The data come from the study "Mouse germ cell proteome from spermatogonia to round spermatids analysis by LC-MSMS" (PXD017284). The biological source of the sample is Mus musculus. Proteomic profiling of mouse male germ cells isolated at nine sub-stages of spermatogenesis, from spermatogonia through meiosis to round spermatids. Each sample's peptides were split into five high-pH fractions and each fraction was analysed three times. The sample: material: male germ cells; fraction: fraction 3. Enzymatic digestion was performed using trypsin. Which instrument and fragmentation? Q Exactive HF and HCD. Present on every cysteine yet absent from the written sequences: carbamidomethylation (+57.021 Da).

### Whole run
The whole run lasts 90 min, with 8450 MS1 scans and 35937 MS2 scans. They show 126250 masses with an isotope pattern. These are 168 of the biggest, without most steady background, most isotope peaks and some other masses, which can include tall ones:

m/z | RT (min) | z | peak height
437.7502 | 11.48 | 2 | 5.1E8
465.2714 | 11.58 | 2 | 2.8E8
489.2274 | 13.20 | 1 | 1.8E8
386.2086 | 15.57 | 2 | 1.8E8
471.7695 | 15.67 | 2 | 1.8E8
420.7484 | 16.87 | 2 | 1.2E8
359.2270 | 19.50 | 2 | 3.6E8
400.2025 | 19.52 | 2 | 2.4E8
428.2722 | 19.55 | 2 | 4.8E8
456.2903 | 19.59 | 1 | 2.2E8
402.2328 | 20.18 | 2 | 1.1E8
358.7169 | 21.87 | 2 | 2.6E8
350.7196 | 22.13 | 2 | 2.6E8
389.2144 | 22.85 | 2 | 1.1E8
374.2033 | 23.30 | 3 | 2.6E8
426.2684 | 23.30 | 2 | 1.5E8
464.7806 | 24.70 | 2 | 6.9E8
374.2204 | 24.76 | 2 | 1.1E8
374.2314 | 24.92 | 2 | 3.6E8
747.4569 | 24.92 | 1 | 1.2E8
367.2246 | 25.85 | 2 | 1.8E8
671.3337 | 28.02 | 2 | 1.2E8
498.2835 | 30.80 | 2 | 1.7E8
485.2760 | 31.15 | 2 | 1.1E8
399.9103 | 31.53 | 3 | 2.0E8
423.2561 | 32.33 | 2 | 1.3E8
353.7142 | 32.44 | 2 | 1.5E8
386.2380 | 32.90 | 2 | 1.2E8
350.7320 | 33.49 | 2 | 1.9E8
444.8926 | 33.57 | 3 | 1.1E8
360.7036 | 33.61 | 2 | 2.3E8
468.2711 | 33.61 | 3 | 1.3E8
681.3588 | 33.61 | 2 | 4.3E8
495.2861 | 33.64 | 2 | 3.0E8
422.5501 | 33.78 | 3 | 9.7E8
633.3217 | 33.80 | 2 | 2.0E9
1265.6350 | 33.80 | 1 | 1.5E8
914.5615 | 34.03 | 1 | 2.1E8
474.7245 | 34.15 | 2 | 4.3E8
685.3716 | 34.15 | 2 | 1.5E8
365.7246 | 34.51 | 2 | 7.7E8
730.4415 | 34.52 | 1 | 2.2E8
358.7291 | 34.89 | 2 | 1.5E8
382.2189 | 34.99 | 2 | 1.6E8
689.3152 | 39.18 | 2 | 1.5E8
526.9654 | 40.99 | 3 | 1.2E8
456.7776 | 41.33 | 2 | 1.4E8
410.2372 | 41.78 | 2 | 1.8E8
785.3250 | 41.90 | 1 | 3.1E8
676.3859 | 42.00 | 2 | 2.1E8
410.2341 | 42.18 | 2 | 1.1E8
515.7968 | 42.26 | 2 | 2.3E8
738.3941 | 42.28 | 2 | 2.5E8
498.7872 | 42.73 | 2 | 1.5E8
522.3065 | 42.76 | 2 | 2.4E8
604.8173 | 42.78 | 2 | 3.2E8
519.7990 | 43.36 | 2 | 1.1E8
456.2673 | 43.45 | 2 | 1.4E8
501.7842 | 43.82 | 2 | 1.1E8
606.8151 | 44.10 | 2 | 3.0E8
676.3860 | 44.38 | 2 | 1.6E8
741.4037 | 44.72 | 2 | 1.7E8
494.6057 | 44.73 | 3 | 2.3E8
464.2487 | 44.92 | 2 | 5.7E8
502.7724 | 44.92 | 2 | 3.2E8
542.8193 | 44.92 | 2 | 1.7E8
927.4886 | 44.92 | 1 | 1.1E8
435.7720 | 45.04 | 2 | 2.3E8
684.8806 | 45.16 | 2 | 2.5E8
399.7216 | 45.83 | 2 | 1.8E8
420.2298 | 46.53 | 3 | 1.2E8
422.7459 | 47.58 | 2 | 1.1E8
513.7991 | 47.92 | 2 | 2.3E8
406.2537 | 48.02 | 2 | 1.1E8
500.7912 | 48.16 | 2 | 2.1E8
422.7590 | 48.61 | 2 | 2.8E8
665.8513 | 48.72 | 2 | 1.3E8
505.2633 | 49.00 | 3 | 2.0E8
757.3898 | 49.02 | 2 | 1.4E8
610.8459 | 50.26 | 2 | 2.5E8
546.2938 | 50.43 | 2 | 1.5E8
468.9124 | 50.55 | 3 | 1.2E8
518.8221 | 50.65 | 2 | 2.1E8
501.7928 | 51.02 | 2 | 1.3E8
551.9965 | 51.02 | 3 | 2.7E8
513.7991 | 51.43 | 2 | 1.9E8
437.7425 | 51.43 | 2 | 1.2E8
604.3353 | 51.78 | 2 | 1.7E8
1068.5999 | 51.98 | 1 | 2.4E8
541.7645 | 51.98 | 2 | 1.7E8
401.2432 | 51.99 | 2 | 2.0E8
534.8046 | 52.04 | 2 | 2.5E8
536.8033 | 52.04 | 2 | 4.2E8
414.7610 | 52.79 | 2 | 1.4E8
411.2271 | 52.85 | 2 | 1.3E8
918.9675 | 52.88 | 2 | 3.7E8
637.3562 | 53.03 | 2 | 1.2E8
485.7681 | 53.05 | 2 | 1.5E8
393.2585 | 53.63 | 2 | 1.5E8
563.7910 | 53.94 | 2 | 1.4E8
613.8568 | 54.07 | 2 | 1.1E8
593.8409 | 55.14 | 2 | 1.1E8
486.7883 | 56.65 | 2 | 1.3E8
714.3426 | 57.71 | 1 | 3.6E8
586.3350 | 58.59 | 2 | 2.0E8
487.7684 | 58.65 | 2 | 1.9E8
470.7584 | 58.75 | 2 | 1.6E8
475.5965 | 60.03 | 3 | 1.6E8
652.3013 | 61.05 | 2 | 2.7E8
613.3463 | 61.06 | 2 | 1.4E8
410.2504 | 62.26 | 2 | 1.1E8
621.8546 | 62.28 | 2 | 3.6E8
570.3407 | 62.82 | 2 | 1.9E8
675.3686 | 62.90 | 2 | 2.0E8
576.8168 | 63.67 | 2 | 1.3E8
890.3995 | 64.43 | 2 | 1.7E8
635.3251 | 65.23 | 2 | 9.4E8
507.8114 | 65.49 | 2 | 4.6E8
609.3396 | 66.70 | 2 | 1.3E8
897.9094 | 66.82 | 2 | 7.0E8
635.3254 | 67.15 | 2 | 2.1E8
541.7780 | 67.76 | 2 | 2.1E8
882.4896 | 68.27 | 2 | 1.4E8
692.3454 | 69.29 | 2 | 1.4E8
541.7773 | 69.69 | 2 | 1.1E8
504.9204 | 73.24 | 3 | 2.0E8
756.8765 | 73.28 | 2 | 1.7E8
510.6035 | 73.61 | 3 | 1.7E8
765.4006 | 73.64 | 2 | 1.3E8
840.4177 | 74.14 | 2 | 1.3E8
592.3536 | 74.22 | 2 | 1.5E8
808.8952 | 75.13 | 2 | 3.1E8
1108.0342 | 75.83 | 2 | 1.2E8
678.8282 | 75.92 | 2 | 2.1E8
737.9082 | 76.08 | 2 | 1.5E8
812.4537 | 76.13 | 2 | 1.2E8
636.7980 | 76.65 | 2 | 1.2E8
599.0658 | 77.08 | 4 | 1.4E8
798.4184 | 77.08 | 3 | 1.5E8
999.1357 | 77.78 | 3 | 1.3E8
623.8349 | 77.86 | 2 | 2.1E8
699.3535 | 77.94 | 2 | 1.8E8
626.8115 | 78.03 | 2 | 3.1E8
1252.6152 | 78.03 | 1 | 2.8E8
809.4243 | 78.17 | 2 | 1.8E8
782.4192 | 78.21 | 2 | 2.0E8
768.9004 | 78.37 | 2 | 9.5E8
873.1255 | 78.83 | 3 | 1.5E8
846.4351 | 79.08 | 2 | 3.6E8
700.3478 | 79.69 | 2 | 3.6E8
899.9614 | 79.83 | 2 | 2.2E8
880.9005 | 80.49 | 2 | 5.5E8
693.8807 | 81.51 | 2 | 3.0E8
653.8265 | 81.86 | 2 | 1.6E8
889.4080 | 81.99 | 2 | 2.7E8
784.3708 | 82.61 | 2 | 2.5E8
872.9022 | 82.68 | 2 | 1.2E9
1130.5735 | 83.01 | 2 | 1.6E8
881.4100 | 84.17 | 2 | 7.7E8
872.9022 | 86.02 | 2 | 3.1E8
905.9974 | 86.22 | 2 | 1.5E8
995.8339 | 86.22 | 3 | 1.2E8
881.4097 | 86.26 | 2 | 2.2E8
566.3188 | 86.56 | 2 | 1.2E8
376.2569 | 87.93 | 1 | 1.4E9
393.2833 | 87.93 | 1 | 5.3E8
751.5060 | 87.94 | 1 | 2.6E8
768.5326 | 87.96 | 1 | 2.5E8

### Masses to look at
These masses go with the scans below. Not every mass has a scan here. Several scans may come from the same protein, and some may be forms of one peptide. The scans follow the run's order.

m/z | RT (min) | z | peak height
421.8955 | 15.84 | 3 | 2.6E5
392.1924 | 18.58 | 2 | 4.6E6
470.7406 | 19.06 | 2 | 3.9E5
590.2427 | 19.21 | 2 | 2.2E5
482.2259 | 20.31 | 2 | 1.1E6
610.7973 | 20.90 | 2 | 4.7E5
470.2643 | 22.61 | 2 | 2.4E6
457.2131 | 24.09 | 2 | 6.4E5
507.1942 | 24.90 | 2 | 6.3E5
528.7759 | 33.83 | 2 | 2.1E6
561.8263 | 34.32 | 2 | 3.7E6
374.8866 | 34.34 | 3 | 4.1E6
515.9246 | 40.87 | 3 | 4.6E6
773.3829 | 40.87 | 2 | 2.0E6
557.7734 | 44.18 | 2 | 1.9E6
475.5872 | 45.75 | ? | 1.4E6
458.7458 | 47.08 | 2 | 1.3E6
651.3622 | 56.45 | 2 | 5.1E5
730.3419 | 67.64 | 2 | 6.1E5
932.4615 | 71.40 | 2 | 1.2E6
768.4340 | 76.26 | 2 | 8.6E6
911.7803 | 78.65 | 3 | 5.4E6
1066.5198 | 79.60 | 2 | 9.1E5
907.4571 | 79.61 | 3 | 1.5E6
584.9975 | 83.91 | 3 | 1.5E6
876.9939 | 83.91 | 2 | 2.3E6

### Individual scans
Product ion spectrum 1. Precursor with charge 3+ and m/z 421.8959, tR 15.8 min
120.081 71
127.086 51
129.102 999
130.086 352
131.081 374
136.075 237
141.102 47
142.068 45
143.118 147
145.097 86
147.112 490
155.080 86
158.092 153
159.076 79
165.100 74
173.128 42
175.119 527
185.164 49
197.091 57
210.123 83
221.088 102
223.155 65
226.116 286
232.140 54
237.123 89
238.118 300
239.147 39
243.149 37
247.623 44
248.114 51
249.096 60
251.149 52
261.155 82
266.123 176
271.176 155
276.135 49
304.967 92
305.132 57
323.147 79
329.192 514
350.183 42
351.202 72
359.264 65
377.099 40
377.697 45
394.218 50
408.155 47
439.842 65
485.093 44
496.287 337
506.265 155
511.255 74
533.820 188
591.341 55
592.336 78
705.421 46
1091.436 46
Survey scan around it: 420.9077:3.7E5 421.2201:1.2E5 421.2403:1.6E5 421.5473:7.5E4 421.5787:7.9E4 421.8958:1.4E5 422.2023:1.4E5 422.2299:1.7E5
Candidate: GAHGGGRSVRPGR (fair, 80%); or none of these (speculative, 20%)
Protein: Uncharacterized protein (Q8BLW8), if the peptide is right
What each peak is:
y1 175.119
y2 232.140
y3 329.192
y3(2+) 165.100
y4(2+) 243.149
b3 266.123
b4 323.147
y1-17 158.092
b3-18 248.114
b4-18 305.132

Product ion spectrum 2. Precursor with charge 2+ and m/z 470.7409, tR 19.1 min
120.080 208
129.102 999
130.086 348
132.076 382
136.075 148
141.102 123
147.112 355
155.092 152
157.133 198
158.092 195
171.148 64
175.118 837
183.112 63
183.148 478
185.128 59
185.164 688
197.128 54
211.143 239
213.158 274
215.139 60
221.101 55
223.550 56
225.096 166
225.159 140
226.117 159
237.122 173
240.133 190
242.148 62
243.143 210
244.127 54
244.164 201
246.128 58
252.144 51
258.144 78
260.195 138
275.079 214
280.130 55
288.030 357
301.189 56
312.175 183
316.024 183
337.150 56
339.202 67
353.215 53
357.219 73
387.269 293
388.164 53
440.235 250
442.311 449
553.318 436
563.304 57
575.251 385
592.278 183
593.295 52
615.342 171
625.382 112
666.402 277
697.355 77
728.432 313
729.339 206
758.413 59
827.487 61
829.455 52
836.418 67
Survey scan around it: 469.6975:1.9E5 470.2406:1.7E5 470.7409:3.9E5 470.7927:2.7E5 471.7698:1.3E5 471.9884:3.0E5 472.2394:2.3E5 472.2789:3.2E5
Candidate: NCLLQHR (firm, 99%)
Protein: Apoptotic protease-activating factor 1 (Apaf1, O88879)
What each peak is:
y1 175.118
y2 312.175
y3 440.235
y4 553.318
y5 666.402
b2 275.079
b3 388.164
y1-17 158.092

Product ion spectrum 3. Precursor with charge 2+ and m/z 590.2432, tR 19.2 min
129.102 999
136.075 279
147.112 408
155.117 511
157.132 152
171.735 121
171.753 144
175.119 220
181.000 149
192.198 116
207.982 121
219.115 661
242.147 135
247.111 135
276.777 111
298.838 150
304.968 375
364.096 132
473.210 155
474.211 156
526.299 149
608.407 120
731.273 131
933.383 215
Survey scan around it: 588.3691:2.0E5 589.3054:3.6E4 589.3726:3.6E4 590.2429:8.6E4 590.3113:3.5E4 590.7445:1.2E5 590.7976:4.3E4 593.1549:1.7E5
Candidate: M[+15.9949]VTTTCYCK (good, 90%)
Protein: Nuclear transcription factor, X-box binding-like 1 (Nfxl1, E9Q8I7)
What each peak is:
y1 147.112
y5 731.273
y7 933.383
b2 247.111
y1-18 129.102
a2 219.115
immonium Y 136.075

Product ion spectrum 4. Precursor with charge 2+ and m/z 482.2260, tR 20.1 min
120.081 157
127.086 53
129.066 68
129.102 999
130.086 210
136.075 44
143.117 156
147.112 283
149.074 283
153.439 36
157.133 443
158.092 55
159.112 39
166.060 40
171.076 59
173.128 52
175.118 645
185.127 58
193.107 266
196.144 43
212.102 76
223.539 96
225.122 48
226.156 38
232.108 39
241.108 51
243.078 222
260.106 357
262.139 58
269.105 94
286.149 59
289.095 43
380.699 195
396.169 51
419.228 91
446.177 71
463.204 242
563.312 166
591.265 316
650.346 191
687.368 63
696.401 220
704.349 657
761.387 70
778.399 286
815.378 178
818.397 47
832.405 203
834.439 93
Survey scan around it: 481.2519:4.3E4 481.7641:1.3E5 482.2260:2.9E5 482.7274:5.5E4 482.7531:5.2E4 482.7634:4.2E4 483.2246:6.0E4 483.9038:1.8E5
Candidate: MQLQCQR (firm, 99%)
Protein: Scaffold attachment factor B2 (Safb2, Q80YR5)
What each peak is:
y1 175.118
y3 463.204
y4 591.265
y5 704.349
y6 832.405
b2 260.106
y1-17 158.092
y2-17 286.149
y3-17 446.177
y6-17 815.378
b2-17 243.078
a2 232.108

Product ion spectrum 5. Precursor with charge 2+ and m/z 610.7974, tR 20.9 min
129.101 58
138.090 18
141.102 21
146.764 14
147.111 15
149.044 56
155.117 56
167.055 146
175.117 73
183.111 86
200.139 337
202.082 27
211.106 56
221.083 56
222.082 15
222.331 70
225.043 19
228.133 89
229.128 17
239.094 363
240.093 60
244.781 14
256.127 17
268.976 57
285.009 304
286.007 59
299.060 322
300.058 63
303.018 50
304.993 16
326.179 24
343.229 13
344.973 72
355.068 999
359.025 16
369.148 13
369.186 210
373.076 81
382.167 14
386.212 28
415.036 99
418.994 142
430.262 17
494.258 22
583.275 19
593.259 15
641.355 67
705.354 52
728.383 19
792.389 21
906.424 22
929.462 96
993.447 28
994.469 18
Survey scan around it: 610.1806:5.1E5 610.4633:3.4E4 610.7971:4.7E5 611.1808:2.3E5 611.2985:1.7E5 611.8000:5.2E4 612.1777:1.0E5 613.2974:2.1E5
Candidate: NLSNSPNSM[+15.9949]IK (good, 90%)
Protein: Activating transcription factor 7-interacting protein 2 (Atf7ip2, Q3UL97)
What each peak is:
y1 147.111
y4 494.258
y6 705.354
y7 792.389
y8 906.424
y9 993.447
b2 228.133
y1-18 129.101
y3-64 343.229
y4-64 430.262
y6-64 641.355
y7-64 728.383
y9-64 929.462
b2-17 211.106
a2 200.139

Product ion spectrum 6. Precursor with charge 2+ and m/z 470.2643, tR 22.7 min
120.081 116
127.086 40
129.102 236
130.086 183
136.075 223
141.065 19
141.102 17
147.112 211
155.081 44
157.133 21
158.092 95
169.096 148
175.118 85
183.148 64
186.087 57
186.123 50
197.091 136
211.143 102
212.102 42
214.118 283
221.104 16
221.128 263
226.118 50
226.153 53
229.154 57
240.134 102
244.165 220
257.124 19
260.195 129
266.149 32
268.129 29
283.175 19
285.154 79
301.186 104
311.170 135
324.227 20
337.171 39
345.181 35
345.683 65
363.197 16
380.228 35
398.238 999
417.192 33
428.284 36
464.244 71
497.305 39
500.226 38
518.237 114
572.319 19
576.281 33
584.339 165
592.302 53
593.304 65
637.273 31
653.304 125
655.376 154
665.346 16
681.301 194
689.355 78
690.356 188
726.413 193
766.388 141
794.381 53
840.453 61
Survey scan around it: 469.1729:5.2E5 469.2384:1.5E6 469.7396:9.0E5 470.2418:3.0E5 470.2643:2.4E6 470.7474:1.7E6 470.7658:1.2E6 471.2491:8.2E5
Candidate: VNAASVPGPK (firm, 99%)
Protein: Terminal uridylyltransferase 4 (Tut4, B2RX14)
What each peak is:
y1 147.112
y2 244.165
y3 301.186
y4 398.238
y5 497.305
y6 584.339
y7 655.376
y8 726.413
y9 840.453
b2 214.118
b3 285.154
y1-18 129.102
y1-17 130.086
y2-18 226.153
y3-18 283.175
y4-18 380.228
b2-17 197.091
b3-17 268.129
a2 186.123
internal PG-28 127.086
internal PG 155.081
internal NA-28 158.092
internal NA 186.087
internal NAA 257.124
Likely co-fragmented peptide: TFPQTTSR (2+, m/z 469.24): y1 175.118, y3 363.197, y4 464.244, y5 592.302, y6 689.355

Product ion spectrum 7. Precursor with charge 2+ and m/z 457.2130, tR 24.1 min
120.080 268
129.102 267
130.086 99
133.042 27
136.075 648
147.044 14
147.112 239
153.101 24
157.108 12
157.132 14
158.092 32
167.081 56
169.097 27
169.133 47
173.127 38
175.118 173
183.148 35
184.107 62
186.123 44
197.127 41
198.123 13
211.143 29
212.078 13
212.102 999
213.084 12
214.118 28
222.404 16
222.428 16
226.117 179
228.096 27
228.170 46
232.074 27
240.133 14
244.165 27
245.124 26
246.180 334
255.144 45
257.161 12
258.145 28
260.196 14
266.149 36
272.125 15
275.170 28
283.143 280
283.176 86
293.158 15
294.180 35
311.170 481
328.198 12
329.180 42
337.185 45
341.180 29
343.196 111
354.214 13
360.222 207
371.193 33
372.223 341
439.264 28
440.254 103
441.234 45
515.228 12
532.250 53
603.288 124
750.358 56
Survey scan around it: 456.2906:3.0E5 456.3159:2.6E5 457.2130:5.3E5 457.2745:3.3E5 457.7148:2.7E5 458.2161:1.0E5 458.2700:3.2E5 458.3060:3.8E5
Candidate: YFACPQK (firm, 99%)
Protein: Terminal uridylyltransferase 4 (Tut4, B2RX14)
What each peak is:
y1 147.112
y2 275.170
y3 372.223
y4 532.250
y5 603.288
y6 750.358
y1-18 129.102
y1-17 130.086
y2-18 257.161
y2-17 258.145
y3-18 354.214
y4-17 515.228
a2 283.143
immonium F 120.080
immonium C(cam) 133.042
immonium Y 136.075

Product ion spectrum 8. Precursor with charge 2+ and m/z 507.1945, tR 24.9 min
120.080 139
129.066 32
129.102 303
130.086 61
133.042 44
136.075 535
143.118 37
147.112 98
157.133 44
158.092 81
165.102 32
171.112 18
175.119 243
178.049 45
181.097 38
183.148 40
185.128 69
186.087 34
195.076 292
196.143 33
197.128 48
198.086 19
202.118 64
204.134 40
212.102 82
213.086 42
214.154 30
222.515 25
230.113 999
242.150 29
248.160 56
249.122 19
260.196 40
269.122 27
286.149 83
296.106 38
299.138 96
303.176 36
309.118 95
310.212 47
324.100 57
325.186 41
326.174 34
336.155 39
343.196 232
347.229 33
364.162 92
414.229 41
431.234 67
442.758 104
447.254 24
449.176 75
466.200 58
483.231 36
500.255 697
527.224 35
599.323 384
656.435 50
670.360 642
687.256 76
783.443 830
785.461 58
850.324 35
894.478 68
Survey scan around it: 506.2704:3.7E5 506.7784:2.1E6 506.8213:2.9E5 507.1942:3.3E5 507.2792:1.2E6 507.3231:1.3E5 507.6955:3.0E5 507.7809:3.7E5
Candidate: YYCYCGK (good, 90%)
Protein: Nuclear transcription factor, X-box binding-like 1 (Nfxl1, E9Q8I7)
What each peak is:
y1 147.112
y2 204.134
y3 364.162
y4 527.224
y5 687.256
y6 850.324
y1-18 129.102
y1-17 130.086
b2-18 309.118
a2 299.138
immonium C(cam) 133.042
immonium Y 136.075

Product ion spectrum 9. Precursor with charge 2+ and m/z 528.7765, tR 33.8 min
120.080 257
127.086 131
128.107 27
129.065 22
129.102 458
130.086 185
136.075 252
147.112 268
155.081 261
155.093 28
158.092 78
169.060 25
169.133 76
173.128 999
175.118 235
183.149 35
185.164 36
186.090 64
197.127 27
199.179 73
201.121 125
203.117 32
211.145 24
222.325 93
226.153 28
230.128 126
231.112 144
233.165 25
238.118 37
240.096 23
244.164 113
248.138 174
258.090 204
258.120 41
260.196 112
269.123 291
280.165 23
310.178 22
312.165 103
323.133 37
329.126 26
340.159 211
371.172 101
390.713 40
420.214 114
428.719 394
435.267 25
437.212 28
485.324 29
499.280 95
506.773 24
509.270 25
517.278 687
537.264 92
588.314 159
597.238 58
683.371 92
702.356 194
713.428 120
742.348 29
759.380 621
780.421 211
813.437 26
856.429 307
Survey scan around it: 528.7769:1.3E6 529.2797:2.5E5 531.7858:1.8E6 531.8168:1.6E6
Candidate: SLPGNAPCLK (firm, 99%)
Protein: AMP deaminase 2 (Ampd2, Q9DBT5)
What each peak is:
y1 147.112
y2 260.196
y4 517.278
y5 588.314
y6 702.356
y7 759.380
y8 856.429
y8(2+) 428.719
b2 201.121
y1-18 129.102
y1-17 130.086
y7-17 742.348
b3-18 280.165
a2 173.128
internal PG-28 127.086
internal PG 155.081
internal LP-28 183.149
internal LP 211.145
internal PC 258.090
internal PGN 269.123
internal APC 329.126
internal PGNA 340.159
internal PCL 371.172
internal PGNAP 437.212
internal PGNAPC 597.238

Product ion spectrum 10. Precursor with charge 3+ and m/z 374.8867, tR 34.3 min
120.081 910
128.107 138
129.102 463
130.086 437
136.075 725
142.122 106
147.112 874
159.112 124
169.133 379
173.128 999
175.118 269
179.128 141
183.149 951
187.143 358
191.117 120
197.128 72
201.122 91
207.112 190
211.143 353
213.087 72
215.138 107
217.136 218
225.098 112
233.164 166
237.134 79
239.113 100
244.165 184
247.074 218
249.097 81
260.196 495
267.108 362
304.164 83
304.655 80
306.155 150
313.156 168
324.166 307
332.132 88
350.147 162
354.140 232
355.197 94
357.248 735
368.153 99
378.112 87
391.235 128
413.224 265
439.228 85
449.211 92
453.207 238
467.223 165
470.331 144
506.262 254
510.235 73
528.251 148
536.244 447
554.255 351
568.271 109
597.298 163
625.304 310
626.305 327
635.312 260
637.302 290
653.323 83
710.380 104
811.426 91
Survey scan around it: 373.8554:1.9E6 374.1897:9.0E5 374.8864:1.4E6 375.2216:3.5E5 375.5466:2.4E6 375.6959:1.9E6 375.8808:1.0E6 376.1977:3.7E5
Candidate: SVHETVLPIK (firm, 99%)
Protein: Methyl-CpG-binding protein 2 (Mecp2, Q9Z2D6)
What each peak is:
y1 147.112
y2 260.196
y3 357.248
y3(2+) 179.128
y4 470.331
b3 324.166
b4 453.207
b5 554.255
b6 653.323
y1-18 129.102
y1-17 130.086
b3-18 306.155
b5-18 536.244
b6-18 635.312
a2 159.112
internal HET-18 350.147
internal HET 368.153
internal VHET 467.223

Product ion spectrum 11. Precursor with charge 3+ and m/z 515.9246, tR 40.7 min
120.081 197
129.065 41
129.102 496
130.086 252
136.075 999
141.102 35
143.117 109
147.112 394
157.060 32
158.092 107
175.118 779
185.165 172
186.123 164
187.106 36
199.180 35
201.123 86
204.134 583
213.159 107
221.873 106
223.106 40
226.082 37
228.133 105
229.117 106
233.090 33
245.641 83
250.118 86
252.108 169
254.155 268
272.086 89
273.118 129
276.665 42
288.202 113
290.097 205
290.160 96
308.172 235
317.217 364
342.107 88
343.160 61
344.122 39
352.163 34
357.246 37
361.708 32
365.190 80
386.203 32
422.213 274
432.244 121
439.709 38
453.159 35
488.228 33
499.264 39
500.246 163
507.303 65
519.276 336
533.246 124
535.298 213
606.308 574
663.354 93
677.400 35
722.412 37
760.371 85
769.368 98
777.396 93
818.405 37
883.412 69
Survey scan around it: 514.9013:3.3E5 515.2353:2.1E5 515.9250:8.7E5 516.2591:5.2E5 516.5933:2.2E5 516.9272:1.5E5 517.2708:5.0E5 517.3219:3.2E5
Candidate: GLHNLQNYSSDLGK (firm, 99%)
Protein: Protein timeless homolog (Timeless, Q9R1X4)
What each peak is:
y1 147.112
y2 204.134
y3 317.217
y4 432.244
y5 519.276
y6 606.308
y7 769.368
y8 883.412
b3 308.172
b4 422.213
b5 535.298
b6 663.354
b7 777.396
y1-18 129.102
y1-17 130.086
y2-18 186.123
y2-17 187.106
b3-18 290.160
b7-17 760.371
a2 143.117
a5 507.303
internal DL-28 201.123
internal NL 228.133
internal DL 229.117
internal HN 252.108
internal SSD-18 272.086
internal SSD 290.097
internal LHN 365.190
internal YSSD 453.159
immonium Y 136.075

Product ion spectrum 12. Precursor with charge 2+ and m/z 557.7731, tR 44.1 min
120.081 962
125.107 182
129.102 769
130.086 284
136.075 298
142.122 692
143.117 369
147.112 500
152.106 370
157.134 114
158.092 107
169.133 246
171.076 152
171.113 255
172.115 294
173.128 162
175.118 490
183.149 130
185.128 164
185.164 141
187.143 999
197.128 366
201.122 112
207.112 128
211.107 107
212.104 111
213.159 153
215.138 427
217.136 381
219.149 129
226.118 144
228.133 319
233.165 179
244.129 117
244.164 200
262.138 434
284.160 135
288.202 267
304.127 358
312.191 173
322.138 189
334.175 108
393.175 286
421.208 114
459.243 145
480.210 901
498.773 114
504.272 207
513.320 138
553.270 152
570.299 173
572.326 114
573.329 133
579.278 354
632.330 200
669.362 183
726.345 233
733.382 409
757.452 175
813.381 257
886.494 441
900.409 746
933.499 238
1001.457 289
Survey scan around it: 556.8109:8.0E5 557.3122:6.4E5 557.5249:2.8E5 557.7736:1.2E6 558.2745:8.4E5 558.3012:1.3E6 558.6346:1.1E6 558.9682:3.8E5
Candidate: LTSSFVSMDK (firm, 99%)
Protein: Terminal uridylyltransferase 4 (Tut4, B2RX14)
What each peak is:
y1 147.112
y2 262.138
y3 393.175
y4 480.210
y5 579.278
y6 726.345
y7 813.381
y8 900.409
y9 1001.457
b2 215.138
y1-18 129.102
y1-17 130.086
y2-18 244.129
b2-18 197.128
b3-18 284.160
a2 187.143
internal SSF-18 304.127
internal SSF 322.138
internal SFV 334.175
internal SSFV 421.208
immonium F 120.081

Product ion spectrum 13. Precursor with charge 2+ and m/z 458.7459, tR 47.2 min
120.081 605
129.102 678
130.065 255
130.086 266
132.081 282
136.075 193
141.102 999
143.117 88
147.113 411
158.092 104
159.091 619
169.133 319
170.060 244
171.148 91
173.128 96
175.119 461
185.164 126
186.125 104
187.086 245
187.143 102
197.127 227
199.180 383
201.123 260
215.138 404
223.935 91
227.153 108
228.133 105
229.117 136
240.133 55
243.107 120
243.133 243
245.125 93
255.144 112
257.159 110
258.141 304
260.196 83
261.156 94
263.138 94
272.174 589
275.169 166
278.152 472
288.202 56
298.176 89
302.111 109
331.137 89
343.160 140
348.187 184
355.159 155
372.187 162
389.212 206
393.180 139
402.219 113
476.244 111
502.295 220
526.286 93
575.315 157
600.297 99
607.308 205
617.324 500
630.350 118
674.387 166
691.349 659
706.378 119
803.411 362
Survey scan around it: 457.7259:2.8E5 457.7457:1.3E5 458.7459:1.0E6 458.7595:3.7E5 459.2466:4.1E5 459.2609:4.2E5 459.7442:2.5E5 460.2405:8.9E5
Candidate: LWDLNQK (firm, 99%)
Protein: Apoptotic protease-activating factor 1 (Apaf1, O88879)
What each peak is:
y1 147.113
y2 275.169
y3 389.212
y4 502.295
y5 617.324
y6 803.411
y1-18 129.102
y1-17 130.086
y2-18 257.159
y2-17 258.141
y3-17 372.187
y5-17 600.297
a2 272.174
internal DLN 343.160
immonium W 159.091

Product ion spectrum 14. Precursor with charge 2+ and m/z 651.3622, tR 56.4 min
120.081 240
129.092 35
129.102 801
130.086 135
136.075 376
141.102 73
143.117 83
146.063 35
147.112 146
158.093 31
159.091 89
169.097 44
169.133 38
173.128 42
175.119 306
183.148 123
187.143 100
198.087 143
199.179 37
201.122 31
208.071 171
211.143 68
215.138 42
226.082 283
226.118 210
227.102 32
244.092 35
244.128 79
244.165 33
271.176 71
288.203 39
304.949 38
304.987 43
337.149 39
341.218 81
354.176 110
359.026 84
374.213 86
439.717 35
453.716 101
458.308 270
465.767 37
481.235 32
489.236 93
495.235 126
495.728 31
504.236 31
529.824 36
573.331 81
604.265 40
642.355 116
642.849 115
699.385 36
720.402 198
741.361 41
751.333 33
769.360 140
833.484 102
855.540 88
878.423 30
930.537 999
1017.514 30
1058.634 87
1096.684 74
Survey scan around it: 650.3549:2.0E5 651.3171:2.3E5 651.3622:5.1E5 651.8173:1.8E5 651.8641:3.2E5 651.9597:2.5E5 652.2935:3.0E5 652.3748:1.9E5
Candidate: QDKPLFDAVIR (firm, 99%)
Protein: Protein timeless homolog (Timeless, Q9R1X4)
What each peak is:
y1 175.119
y2 288.203
y4 458.308
y5 573.331
y6 720.402
y7 833.484
y8 930.537
y9 1058.634
y9(2+) 529.824
b2 244.092
y1-17 158.093
y2-17 271.176
b2-18 226.082
b3-18 354.176
precursor-18(2+) 642.355
precursor-17(2+) 642.849
internal PL-28 183.148
internal PL 211.143
internal DK 244.128
immonium F 120.081

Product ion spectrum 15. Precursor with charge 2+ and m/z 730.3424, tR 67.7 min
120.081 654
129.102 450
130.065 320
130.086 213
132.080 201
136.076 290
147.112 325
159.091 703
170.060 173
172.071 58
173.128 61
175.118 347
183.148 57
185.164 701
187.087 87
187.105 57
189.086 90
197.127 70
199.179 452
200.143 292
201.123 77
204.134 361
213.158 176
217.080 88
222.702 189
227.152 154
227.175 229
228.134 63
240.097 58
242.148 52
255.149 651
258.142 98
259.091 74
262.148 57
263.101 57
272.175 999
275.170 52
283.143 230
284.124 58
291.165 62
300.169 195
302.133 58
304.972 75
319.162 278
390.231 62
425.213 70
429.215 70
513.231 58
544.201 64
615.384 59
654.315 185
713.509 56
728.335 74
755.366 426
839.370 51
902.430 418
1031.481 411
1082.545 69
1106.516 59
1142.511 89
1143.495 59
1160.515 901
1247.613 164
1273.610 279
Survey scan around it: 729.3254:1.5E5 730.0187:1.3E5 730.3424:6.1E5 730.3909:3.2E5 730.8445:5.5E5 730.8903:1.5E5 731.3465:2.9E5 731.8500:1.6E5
Candidate: WLEEFTTQYSR (firm, 99%)
Protein: Ubiquitin carboxyl-terminal hydrolase 30 (Usp30, Q3UN04)
What each peak is:
y1 175.118
y2 262.148
y3 425.213
y5 654.315
y6 755.366
y7 902.430
y8 1031.481
y9 1160.515
y10 1273.610
b2 300.169
b3 429.215
y9-18 1142.511
y9-17 1143.495
a2 272.175
internal EE 259.091
immonium F 120.081
immonium Y 136.076
immonium W 159.091

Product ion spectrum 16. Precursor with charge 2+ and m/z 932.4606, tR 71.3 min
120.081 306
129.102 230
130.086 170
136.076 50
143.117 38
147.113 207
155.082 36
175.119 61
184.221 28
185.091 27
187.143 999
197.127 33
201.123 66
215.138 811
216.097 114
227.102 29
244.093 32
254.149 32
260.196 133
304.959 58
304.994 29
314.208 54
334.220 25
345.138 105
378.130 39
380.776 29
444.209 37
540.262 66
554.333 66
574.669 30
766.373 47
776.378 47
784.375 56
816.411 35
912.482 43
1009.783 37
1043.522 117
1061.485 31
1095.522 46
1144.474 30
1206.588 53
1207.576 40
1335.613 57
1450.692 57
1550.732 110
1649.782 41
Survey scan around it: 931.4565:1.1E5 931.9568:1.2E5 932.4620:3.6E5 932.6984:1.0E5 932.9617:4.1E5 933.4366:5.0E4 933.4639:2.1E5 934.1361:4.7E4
Candidate: TIVTNEYMKDDFFIK (firm, 99%)
Protein: Phosphatidylinositol transfer protein beta isoform (Pitpnb, P53811)
What each peak is:
y1 147.113
y2 260.196
y4 554.333
y6 784.375
y7 912.482
y8 1043.522
y9 1206.588
y10 1335.613
y12 1550.732
y13 1649.782
b2 215.138
b3 314.208
y1-18 129.102
y1-17 130.086
y6-18 766.373
b2-18 197.127
a2 187.143
internal VT 201.123
internal TN 216.097
internal NE 244.093
internal TNE 345.138
internal DDF 378.130
internal VTNE 444.209
immonium F 120.081
immonium Y 136.076

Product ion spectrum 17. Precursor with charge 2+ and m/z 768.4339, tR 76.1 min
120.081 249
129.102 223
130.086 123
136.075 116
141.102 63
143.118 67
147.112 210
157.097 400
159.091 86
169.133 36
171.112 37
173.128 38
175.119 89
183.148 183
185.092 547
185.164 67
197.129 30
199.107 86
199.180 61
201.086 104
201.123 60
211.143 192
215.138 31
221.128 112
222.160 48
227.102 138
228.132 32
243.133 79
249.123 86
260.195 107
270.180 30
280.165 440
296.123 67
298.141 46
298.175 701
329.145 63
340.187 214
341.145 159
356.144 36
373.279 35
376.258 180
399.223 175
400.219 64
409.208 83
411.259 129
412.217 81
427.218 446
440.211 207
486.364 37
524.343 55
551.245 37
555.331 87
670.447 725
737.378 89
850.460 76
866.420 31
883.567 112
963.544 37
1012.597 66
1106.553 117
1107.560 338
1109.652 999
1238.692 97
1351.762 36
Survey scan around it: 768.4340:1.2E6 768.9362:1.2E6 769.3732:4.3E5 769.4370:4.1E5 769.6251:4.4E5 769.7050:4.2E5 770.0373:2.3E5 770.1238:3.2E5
Candidate: SPLEPENVPSLLLK (firm, 99%)
Protein: Terminal uridylyltransferase 4 (Tut4, B2RX14)
What each peak is:
y1 147.112
y2 260.195
y3 373.279
y4 486.364
y6 670.447
y8 883.567
y9 1012.597
y10 1109.652
y10(2+) 555.331
y11 1238.692
y12 1351.762
b2 185.092
b3 298.175
b4 427.218
b8 866.420
y1-18 129.102
y1-17 130.086
y7-18(2+) 376.258
b3-18 280.165
b4-18 409.208
a2 157.097
a3 270.180
a4 399.223
internal VP-28 169.133
internal SL-28 173.128
internal PL-28 183.148
internal VP 197.129
internal EP-28 199.107
internal SL 201.123
internal PL 211.143
internal LE-28 215.138
internal EP 227.102
internal LE 243.133
internal PLE 340.187
internal PEN 341.145
internal EPE 356.144
internal PSLL 411.259
internal PENV 440.211
internal PSLLL 524.343

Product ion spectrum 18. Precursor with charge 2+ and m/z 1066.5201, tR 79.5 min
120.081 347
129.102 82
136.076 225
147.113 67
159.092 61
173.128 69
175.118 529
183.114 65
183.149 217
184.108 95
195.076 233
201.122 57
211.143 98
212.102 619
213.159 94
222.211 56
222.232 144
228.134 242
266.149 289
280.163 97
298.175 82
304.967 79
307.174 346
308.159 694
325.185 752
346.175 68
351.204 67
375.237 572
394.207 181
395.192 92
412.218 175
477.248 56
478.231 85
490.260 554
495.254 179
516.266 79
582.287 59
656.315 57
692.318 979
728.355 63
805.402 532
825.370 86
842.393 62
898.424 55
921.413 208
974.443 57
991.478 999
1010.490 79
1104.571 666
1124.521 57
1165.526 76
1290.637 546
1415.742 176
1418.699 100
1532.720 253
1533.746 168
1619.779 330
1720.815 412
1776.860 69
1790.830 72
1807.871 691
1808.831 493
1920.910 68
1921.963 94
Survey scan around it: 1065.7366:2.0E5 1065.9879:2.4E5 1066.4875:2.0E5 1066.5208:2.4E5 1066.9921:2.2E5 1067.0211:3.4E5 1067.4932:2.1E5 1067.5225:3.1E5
Candidate: NPLSTSNQWLWISDDTVR (firm, 99%)
Protein: Ubiquitin carboxyl-terminal hydrolase 30 (Usp30, Q3UN04)
What each peak is:
y1 175.118
y3 375.237
y4 490.260
y6 692.318
y7 805.402
y8 991.478
y9 1104.571
y10 1290.637
y11 1418.699
y12 1532.720
y13 1619.779
y14 1720.815
y15 1807.871
y16 1920.910
b2 212.102
b3 325.185
b4 412.218
b8 842.393
y8-17 974.443
y15-17 1790.830
b2-17 195.076
b3-18 307.174
b3-17 308.159
b4-18 394.207
b4-17 395.192
b5-18 495.254
b6-18 582.287
b8-17 825.370
b10-17 1124.521
a2 184.108
internal LS-28 173.128
internal LS-18 183.114
internal PL-28 183.149
internal LS 201.122
internal PL 211.143
internal PLS-18 280.163
internal PLS 298.175
immonium W 159.092

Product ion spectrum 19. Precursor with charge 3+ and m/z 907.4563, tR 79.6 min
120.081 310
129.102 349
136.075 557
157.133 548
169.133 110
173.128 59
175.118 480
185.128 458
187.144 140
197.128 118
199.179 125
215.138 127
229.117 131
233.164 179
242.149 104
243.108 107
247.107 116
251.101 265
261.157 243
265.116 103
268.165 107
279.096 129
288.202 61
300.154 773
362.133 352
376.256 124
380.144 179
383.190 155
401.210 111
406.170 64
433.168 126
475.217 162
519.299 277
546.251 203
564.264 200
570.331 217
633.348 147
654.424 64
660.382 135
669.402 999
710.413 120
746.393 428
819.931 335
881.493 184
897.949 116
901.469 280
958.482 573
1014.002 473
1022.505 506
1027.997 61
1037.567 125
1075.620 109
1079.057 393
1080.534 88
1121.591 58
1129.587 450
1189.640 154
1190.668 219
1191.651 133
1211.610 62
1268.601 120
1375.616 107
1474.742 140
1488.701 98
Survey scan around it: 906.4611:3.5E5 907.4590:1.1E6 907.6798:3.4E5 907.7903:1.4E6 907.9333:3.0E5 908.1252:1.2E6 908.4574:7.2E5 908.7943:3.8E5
Candidate: ALDYTIQNYFPELDRPDVPQGLR (firm, 99%)
Protein: Pleckstrin homology domain containing, family G (with RhoGef domain) member 4 (Plekhg4, A0A1L1SU27)
What each peak is:
y1 175.118
y2 288.202
y5 570.331
y6 669.402
y8 881.493
y9 1037.567
y9(2+) 519.299
y11(2+) 633.348
y13(2+) 746.393
y14(2+) 819.931
y15(2+) 901.469
y16(2+) 958.482
y17(2+) 1022.505
y18(2+) 1079.057
y19(2+) 1129.587
b2 185.128
b3 300.154
b5 564.264
y13-17 1474.742
y17-17(2+) 1014.002
b5-18 546.251
a2 157.133
internal VP-28 169.133
internal TI-28 187.144
internal VP 197.128
internal TI 215.138
internal LD 229.117
internal IQ 242.149
internal QN 243.108
internal YT-18 247.107
internal DY-28 251.101
internal YT 265.116
internal DY 279.096
internal DYT-18 362.133
internal DYT 380.144
internal QNY 406.170
immonium F 120.081
immonium Y 136.075

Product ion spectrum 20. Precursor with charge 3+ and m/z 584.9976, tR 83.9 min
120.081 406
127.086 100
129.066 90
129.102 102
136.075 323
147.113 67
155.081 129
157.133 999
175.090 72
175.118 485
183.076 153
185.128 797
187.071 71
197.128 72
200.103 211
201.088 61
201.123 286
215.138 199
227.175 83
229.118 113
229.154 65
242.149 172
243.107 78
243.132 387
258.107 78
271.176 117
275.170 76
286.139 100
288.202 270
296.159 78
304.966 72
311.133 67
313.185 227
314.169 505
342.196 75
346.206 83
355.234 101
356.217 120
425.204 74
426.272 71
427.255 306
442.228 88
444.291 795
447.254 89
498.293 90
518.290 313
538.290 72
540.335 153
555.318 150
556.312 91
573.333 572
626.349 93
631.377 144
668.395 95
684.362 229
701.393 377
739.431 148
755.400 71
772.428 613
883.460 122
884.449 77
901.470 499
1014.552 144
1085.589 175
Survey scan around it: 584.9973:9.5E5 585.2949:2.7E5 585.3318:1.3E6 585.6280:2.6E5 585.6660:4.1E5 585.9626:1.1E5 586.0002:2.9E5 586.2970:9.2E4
Candidate: ALELLQALEAQEGVLR (firm, 99%)
Protein: Pleckstrin homology domain containing, family G (with RhoGef domain) member 4 (Plekhg4, A0A1L1SU27)
What each peak is:
y1 175.118
y2 288.202
y4 444.291
y5 573.333
y6 701.393
y7 772.428
y8 901.470
y9 1014.552
y10 1085.589
b2 185.128
b3 314.169
b4 427.255
b5 540.335
b6 668.395
b7 739.431
y2-17 271.176
y5-18 555.318
y5-17 556.312
y6-17 684.362
y6-18(2+) 342.196
y7-17 755.400
y8-18 883.460
y8-17 884.449
b3-18 296.159
a2 157.133
internal EA-18 183.076
internal EG 187.071
internal QA 200.103
internal EA 201.088
internal LE-28 215.138
internal LL 227.175
internal LQ 242.149
internal LE 243.132
internal QE 258.107
internal EGV 286.139
internal LQA 313.185
internal LLQ 355.234
internal LEL 356.217
internal LLQA 426.272
internal QALE 442.228
Likely co-fragmented peptide: DINQEVYNFLATAGAK (3+, m/z 585.29): y1 147.113, b2 229.118, y3 275.170, y4 346.206, y5 447.254, y6 518.290, y7 631.377

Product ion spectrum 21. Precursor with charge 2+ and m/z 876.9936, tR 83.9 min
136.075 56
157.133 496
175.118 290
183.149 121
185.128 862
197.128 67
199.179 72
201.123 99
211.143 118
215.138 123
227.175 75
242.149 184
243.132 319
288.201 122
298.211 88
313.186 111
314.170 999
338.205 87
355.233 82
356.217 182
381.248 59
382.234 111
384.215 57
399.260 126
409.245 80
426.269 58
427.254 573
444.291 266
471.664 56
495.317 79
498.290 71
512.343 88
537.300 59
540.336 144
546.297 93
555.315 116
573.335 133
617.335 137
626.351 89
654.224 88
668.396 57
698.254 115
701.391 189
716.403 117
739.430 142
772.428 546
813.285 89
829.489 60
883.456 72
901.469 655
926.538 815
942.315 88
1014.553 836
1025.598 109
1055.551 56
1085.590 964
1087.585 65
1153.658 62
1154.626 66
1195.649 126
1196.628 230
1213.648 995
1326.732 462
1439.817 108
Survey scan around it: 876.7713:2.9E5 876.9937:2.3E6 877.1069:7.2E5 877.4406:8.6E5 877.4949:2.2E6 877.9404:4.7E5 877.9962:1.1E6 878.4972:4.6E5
The same neutral mass as scan 20, in a different charge state and at about the same time. Shared peaks include scan 20's y2, y4, y5, y6, y7, y8, y9 and y10.
Candidate: ALELLQALEAQEGVLR (firm, 99%)
Protein: Pleckstrin homology domain containing, family G (with RhoGef domain) member 4 (Plekhg4, A0A1L1SU27)
What each peak is:
y1 175.118
y2 288.201
y4 444.291
y5 573.335
y6 701.391
y7 772.428
y8 901.469
y9 1014.553
y10 1085.590
y11 1213.648
y12 1326.732
y13 1439.817
b2 185.128
b3 314.170
b4 427.254
b5 540.336
b6 668.396
b7 739.430
y8-18 883.456
y11-18 1195.649
y11-17 1196.628
b4-18 409.245
a2 157.133
a4 399.260
a5 512.343
internal LL-28 199.179
internal LE-28 215.138
internal LL 227.175
internal LQ 242.149
internal LE 243.132
internal LQA 313.186
internal LEL-18 338.205
internal LLQ 355.233
internal LEL 356.217
internal LLQA 426.269

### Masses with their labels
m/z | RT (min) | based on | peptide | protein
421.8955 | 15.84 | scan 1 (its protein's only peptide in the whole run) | GAHGGGRSVRPGR (uncertain) | Uncharacterized protein (Q8BLW8), if the peptide is right (rests on one peptide)
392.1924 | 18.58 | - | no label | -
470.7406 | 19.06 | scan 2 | NCLLQHR | Apaf1
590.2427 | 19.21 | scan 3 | M[+15.9949]VTTTCYCK | Nfxl1
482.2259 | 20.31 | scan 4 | MQLQCQR | Safb2
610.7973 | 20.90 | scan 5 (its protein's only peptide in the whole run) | NLSNSPNSM[+15.9949]IK | Atf7ip2 (rests on one peptide)
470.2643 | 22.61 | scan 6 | VNAASVPGPK | Tut4
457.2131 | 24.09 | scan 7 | YFACPQK | Tut4
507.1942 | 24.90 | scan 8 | YYCYCGK | Nfxl1
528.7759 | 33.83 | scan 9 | SLPGNAPCLK | Ampd2
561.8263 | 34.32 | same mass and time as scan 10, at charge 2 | SVHETVLPIK | Mecp2
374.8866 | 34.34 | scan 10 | SVHETVLPIK | Mecp2
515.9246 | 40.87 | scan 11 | GLHNLQNYSSDLGK | Timeless
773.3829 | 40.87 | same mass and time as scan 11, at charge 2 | GLHNLQNYSSDLGK | Timeless
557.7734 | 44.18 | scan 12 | LTSSFVSMDK | Tut4
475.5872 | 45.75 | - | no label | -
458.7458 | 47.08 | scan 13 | LWDLNQK | Apaf1
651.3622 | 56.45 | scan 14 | QDKPLFDAVIR | Timeless
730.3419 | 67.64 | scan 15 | WLEEFTTQYSR | Usp30
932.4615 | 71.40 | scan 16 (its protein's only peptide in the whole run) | TIVTNEYMKDDFFIK | Pitpnb (rests on one peptide)
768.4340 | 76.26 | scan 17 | SPLEPENVPSLLLK | Tut4
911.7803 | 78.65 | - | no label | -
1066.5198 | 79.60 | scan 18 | NPLSTSNQWLWISDDTVR | Usp30
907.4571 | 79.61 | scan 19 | ALDYTIQNYFPELDRPDVPQGLR | Plekhg4
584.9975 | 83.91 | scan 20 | ALELLQALEAQEGVLR | Plekhg4
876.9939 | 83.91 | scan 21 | ALELLQALEAQEGVLR | Plekhg4

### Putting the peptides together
- Scans 2 and 13: 2 peptides of Apoptotic protease-activating factor 1 (Apaf1, O88879). These scans cover residues 7-13 and 727-733 of its 1249 residues.
- Scans 3 and 8: 2 peptides of Nuclear transcription factor, X-box binding-like 1 (Nfxl1, E9Q8I7). These scans cover residues 239-245 and 291-299 of its 918 residues.
- Scans 6, 7, 12 and 17: 4 peptides of Terminal uridylyltransferase 4 (Tut4, B2RX14). These scans cover residues 73-82, 176-189, 204-213 and 726-732 of its 1644 residues.
- Scans 11 and 14: 2 peptides of Protein timeless homolog (Timeless, Q9R1X4). These scans cover residues 74-84 and 300-313 of its 1197 residues.
- Scans 15 and 18: 2 peptides of Ubiquitin carboxyl-terminal hydrolase 30 (Usp30, Q3UN04). These scans cover residues 95-105 and 465-482 of its 517 residues.
- Scans 19, 20 and 21: 2 peptides of Pleckstrin homology domain containing, family G (with RhoGef domain) member 4 (Plekhg4, A0A1L1SU27). These scans cover residues 476-491 and 779-801 of its 1217 residues.